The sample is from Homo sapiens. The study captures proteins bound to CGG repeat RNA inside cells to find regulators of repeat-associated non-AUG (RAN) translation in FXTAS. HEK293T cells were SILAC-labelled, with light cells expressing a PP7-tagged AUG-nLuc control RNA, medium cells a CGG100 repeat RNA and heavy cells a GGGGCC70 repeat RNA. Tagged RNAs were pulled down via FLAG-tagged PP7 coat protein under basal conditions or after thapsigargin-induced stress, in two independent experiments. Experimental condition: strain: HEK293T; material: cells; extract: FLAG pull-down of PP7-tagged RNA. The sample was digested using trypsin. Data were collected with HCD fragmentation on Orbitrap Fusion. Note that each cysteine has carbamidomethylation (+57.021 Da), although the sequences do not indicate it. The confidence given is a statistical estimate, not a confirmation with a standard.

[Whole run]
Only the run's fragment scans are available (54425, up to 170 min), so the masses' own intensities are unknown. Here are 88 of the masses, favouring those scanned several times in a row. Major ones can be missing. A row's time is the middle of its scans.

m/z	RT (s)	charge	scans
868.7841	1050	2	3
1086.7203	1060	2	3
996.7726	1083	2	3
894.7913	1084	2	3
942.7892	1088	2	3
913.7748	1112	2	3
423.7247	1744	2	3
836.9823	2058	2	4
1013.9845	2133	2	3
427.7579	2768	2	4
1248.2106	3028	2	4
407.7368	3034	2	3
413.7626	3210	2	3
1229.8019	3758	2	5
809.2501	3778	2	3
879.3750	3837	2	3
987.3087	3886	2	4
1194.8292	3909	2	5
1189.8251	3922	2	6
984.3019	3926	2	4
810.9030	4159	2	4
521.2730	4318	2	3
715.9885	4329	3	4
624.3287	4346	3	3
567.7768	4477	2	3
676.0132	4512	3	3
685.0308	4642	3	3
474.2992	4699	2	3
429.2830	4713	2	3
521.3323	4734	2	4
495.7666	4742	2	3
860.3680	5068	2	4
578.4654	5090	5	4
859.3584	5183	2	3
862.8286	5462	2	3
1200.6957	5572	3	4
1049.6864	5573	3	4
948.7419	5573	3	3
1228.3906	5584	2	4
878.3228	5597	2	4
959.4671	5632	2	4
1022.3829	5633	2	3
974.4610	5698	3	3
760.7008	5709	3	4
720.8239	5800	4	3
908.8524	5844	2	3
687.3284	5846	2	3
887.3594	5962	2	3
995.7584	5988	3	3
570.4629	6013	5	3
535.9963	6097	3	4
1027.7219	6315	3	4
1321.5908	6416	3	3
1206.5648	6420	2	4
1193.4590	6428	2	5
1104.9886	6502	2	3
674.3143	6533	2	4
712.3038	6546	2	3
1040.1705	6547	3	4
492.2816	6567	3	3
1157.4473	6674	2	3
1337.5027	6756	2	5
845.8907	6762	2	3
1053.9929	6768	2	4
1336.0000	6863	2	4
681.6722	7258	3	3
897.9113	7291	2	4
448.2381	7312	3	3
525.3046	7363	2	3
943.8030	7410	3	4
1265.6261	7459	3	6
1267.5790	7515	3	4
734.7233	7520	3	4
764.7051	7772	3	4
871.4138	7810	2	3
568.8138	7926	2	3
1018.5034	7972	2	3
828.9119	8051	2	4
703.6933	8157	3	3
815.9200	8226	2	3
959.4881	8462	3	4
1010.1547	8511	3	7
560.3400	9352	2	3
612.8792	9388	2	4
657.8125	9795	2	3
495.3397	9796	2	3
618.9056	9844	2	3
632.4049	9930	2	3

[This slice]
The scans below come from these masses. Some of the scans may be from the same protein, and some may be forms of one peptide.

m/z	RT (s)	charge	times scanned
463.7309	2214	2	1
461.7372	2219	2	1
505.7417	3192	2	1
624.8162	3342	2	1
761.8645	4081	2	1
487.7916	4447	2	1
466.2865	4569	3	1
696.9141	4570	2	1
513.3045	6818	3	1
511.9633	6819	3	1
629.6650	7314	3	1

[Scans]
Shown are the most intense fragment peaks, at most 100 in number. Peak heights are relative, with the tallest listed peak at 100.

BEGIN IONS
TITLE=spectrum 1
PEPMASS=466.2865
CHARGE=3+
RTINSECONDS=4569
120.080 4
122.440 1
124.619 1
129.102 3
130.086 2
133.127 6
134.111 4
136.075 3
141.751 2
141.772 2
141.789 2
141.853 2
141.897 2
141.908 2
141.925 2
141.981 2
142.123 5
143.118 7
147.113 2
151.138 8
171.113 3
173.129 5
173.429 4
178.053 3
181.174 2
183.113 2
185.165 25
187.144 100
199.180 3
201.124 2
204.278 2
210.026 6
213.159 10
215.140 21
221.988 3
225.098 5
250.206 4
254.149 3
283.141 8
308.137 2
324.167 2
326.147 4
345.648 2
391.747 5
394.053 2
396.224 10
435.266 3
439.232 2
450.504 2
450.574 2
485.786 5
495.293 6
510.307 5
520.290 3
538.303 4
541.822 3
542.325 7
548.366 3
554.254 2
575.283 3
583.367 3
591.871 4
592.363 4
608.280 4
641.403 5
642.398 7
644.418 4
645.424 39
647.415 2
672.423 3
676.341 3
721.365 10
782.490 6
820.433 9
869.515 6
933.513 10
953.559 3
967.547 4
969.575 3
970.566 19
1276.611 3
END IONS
Ions assigned: 133.13 y1-H2O, 134.11 y1-NH3, 151.14 y1, 185.17 IV-CO internal, 187.14 a2, 213.16 IV internal, 215.14 b2, 225.10 SH internal, 250.21 y2, 283.14 PGQ internal, 308.14 TSH-H2O internal, 326.15 TSH internal, 391.75 y7++, 396.22 PGQI internal, 435.27 y8++, 439.23 ITSH internal, 485.79 y9++, 495.29 PGQIV internal, 542.33 y10++, 548.37 y5, 591.87 y11++, 645.42 y6, 782.49 y7, 869.52 y8, 970.57 y9
Possible identities:
* TIVITSHPGQIVK(+4.03) (confident, 99%)

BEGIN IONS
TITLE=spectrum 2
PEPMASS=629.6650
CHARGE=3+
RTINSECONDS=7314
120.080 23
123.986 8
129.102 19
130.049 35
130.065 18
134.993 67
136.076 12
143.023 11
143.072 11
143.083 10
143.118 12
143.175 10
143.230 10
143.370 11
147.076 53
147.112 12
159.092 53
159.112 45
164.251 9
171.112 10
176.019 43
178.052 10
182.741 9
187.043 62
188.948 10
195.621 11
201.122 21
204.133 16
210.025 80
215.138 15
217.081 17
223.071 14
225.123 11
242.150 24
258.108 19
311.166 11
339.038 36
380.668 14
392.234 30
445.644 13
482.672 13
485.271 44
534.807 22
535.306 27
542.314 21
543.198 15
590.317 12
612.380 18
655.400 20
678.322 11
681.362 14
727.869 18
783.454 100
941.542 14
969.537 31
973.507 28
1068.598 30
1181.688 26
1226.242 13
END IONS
Ions assigned: 130.05 y1-NH3, 147.08 y1, 159.09 immonium W, 258.11 y2-NH3, 392.23 b6++, 485.27 b7++, 534.81 b8++, 535.31 b8++ 13C, 542.31 b4, 655.40 b5, 783.45 b6, 941.54 a7, 969.54 b7, 1068.60 b8, 1181.69 b9
Possible identities:
* R(+6.02)HEILQWVLQTDSQQ (confident, 99%)

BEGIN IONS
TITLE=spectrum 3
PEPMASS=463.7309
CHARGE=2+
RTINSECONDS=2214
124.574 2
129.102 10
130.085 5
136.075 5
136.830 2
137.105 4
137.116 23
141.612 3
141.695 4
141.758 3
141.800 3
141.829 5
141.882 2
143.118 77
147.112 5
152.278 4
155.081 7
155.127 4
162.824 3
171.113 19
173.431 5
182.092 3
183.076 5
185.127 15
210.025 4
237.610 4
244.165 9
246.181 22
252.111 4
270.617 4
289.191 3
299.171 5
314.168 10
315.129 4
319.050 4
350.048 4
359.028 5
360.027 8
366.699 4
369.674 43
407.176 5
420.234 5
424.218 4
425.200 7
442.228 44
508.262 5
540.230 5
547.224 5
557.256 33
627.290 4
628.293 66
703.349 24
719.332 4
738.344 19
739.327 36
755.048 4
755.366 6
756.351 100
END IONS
Ions assigned: 143.12 a2, 171.11 b2, 185.13 y1, 270.62 y4-NH3++, 299.17 b3, 314.17 y2, 315.13 QAD internal, 369.67 y6-H2O++, 424.22 y3-H2O, 425.20 y3-NH3, 442.23 y3, 540.23 y4-NH3, 557.26 y4, 628.29 y5, 738.34 y6-H2O, 739.33 y6-NH3, 756.35 y6
Possible identities:
* AVQADQER(+10.01) (confident, 99%)

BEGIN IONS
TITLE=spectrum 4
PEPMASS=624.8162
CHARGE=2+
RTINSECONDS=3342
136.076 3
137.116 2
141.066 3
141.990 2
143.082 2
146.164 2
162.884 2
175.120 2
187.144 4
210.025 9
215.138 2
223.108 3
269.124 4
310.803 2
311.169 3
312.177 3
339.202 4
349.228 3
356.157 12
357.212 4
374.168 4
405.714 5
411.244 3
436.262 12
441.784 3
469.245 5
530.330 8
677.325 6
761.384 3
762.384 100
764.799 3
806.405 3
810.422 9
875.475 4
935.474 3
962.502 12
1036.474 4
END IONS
Ions assigned: 141.07 b2-H2O, 269.12 b3-H2O, 349.23 y3, 356.16 b4-H2O, 374.17 b4, 436.26 y4, 469.25 b5-H2O, 762.38 y7, 875.48 y8, 962.50 y9
Possible identities:
* GTQSIPNDSPAR(+6.02) (fairly confident, 90%)

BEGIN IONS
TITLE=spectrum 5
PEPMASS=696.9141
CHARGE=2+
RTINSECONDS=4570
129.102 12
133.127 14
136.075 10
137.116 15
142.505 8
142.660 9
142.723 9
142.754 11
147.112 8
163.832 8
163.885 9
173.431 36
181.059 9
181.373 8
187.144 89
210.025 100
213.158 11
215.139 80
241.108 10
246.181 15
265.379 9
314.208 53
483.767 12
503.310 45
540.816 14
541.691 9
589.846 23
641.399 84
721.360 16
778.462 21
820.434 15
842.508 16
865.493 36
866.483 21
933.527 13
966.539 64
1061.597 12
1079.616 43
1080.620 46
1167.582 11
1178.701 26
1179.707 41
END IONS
Relative to scan 1, this peptide measures about 4.02 Da lighter. The peaks in common include scan 1's b2. Moved by the same mass: that scan's y1 to 147.11, y2 to 246.18, y6 to 641.40, y7 to 778.46, y8 to 865.49.
Ions assigned: 129.10 y1-H2O, 147.11 y1, 187.14 a2, 213.16 IV internal, 215.14 b2, 246.18 y2, 314.21 b3, 483.77 y9++, 589.85 y11++, 641.40 y6, 778.46 y7, 865.49 y8, 966.54 y9, 1061.60 y10-H2O, 1079.62 y10, 1080.62 y10 13C, 1178.70 y11
Possible identities:
* TIVITSHPGQIVK (confident, 99%)

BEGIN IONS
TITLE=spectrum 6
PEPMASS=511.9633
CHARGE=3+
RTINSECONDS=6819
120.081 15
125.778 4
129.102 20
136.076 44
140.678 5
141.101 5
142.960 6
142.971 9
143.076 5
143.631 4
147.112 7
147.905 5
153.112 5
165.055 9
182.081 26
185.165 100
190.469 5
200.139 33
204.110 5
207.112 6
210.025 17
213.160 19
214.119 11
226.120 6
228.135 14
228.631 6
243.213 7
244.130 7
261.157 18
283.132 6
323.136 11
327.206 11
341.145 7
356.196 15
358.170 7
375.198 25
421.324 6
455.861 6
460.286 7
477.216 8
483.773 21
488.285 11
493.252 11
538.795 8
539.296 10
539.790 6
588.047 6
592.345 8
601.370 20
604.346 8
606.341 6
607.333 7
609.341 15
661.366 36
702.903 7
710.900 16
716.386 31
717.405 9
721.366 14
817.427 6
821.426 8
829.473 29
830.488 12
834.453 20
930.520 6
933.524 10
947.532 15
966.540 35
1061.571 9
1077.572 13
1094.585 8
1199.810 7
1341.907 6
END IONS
Ions assigned: 129.10 y1-H2O, 147.11 y1, 185.17 a2, 200.14 NL-CO internal, 213.16 b2, 214.12 VN internal, 228.14 NL internal, 244.13 y2-NH3, 261.16 y2, 327.21 b3, 356.20 NLQ internal, 358.17 y3-NH3, 375.20 y3, 483.77 y8++, 488.29 y4, 493.25 NLQH internal, 538.80 y9-H2O++, 539.30 y9-NH3++, 601.37 y5, 604.35 y10++, 661.37 y11++, 710.90 y12++, 716.39 y6, 829.47 y7, 933.52 b8, 966.54 y8, 1077.57 y9-NH3, 1094.59 y9
Possible identities:
* LVNLQHLDLLNNK (confident, 99%)

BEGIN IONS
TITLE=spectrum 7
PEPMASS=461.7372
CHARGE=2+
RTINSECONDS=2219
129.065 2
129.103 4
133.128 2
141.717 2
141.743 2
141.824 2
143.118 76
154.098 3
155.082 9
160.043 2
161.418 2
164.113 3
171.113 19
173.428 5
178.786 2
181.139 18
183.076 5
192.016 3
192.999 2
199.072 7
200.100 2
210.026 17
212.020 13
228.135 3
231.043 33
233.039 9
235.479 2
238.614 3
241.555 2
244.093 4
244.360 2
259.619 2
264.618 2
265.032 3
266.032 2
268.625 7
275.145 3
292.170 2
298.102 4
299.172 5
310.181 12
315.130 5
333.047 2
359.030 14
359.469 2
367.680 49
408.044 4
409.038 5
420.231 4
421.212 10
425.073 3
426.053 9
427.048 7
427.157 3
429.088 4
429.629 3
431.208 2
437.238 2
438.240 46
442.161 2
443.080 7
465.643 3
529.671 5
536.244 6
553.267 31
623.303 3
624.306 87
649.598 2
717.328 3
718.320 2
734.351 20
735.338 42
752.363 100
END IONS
Compared with scan 3, this peptide measures about 3.99 Da lighter. Shared peaks include that scan's b2 and b3. Moved by the same mass: scan 3's y1 to 181.14, y2 to 310.18, y3 to 438.24, y4 to 553.27, y5 to 624.31.
Ions assigned: 143.12 a2, 164.11 y1-NH3, 171.11 b2, 181.14 y1, 228.14 VQ internal, 244.09 DQ internal, 268.63 y4-NH3++, 292.17 y2-H2O, 299.17 b3, 310.18 y2, 315.13 QAD internal, 367.68 y6-H2O++, 420.23 y3-H2O, 421.21 y3-NH3, 438.24 y3, 536.24 y4-NH3, 553.27 y4, 624.31 y5, 734.35 y6-H2O, 735.34 y6-NH3, 752.36 y6
Possible identities:
* AVQADQER(+6.02) (confident, 99%)

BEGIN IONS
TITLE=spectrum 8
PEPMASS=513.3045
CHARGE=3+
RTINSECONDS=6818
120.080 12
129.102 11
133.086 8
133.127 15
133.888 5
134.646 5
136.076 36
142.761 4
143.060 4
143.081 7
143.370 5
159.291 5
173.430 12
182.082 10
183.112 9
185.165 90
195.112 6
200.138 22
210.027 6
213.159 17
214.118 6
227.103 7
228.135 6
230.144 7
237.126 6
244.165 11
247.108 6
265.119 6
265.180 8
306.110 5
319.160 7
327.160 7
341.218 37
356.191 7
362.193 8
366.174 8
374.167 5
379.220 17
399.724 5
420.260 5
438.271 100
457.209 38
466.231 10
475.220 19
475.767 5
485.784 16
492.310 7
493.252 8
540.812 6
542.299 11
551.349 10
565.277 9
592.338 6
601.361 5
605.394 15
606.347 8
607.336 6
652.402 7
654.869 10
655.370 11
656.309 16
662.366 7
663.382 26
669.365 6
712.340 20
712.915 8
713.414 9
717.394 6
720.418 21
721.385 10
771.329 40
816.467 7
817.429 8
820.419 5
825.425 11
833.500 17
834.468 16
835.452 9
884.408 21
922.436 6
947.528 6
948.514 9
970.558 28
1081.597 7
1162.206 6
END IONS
Compared with scan 6, this peptide measures about 4.02 Da heavier. Recurring here: that scan's b2. Shifted by that mass: scan 6's y2 to 265.18, y3 to 379.22, y4 to 492.31, y5 to 605.39, y6 to 720.42.
Ions assigned: 133.13 y1-H2O, 185.17 a2, 213.16 b2, 265.18 y2, 341.22 LLN internal, 356.19 NLQ internal, 362.19 y3-NH3, 366.17 HLD internal, 379.22 y3, 485.78 y8++, 492.31 y4, 493.25 NLQH internal, 540.81 y9-H2O++, 605.39 y5, 606.35 y10++, 654.87 y11-NH3++, 655.37 y11-NH3++ 13C, 663.38 y11++, 712.92 y12++, 713.41 y12++ 13C, 720.42 y6, 816.47 y7-NH3, 833.50 y7, 970.56 y8, 1081.60 y9-NH3
Possible identities:
* LVNLQHLDLLNNK(+4.03) (confident, 99%)

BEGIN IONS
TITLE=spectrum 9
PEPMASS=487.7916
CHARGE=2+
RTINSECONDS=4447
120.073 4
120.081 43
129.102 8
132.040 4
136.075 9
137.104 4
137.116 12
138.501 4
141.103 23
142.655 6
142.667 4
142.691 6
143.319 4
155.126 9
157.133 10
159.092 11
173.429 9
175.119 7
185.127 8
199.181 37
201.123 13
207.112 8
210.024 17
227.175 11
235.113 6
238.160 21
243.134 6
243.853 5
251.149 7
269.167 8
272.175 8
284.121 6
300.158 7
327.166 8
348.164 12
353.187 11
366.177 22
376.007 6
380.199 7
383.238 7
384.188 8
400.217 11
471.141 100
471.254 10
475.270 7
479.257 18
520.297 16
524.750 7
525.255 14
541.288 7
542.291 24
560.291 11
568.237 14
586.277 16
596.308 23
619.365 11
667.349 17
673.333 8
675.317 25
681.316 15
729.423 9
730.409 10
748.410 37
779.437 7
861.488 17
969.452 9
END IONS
Ions assigned: 137.12 y1-H2O, 155.13 y1, 199.18 a2, 227.18 b2, 383.24 y3, 520.30 y4, 619.37 y5, 748.41 y6, 861.49 y7
Possible identities:
* ILEVHIDK(+8.01) (confident, 99%)

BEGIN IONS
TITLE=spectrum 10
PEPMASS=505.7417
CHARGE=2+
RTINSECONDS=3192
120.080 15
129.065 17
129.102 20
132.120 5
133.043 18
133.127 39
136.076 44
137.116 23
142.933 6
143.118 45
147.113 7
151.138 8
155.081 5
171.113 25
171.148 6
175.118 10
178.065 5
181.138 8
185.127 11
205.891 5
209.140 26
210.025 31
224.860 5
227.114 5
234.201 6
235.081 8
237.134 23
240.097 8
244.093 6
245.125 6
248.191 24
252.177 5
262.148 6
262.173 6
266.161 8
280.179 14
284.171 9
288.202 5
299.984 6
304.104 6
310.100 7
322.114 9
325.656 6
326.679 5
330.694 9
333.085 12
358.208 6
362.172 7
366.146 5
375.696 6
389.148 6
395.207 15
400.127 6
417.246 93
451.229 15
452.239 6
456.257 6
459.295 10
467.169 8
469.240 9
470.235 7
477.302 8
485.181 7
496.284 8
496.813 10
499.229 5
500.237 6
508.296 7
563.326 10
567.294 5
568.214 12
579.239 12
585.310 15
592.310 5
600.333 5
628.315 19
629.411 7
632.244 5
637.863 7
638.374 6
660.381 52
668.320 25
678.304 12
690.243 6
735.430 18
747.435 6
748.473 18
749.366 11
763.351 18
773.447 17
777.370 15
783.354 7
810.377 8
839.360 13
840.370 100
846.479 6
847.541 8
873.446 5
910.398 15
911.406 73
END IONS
Ions assigned: 133.04 immonium C(cam), 133.13 y1-H2O, 143.12 a2, 151.14 y1, 171.11 b2, 244.09 AGD internal, 262.17 y2-H2O, 280.18 y2, 325.66 y5-H2O++, 333.09 GDC internal, 389.15 DCL internal, 395.21 y3, 485.18 b5-H2O, 508.30 y4, 668.32 y5, 783.35 y6, 840.37 y7, 911.41 y8
Possible identities:
* VAGDCLDEK(+4.03) (confident, 99%)

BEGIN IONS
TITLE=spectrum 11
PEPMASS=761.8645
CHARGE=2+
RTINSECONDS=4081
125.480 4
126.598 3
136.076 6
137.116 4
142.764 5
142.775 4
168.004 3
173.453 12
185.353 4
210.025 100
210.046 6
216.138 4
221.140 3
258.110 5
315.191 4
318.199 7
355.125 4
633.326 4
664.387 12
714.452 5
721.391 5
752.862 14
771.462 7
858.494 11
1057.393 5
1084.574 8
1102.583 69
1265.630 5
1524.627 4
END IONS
Ions assigned: 136.08 immonium Y, 258.11 b2, 318.20 y2, 752.86 prec-H2O++, 771.46 y7, 858.49 y8, 1265.63 y11
Possible identities:
* QEYDESGPSIVHR(+6.02) (fairly confident, 90%)

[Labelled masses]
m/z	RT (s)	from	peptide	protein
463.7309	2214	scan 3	AVQADQER(+10.01)	LRRC59
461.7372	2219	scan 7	AVQADQER(+6.02)	LRRC59
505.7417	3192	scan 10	VAGDCLDEK(+4.03)	LRRC59
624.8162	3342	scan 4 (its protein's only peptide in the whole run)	GTQSIPNDSPAR(+6.02)	COPRS (rests on one peptide)
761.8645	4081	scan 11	QEYDESGPSIVHR(+6.02)	ACTG1 (or a close relative)
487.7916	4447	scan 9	ILEVHIDK(+8.01)	DNAJA1
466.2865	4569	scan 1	TIVITSHPGQIVK(+4.03)	DNAJA1
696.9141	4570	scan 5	TIVITSHPGQIVK	DNAJA1
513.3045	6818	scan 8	LVNLQHLDLLNNK(+4.03)	LRRC59
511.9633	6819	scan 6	LVNLQHLDLLNNK	LRRC59
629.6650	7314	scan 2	R(+6.02)HEILQWVLQTDSQQ	LRRC59

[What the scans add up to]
- Scans 1, 5 and 9: 2 peptides of DnaJ homolog subfamily A member 1 (DNAJA1, P31689). These scans cover residues 207-214 and 284-296 of its 397 residues.
- Scans 2, 3, 6, 7, 8 and 10: 4 peptides of Leucine-rich repeat-containing protein 59 (LRRC59, Q96AG4). These scans cover residues 84-96, 127-135, 150-157 and 293-307 of its 307 residues.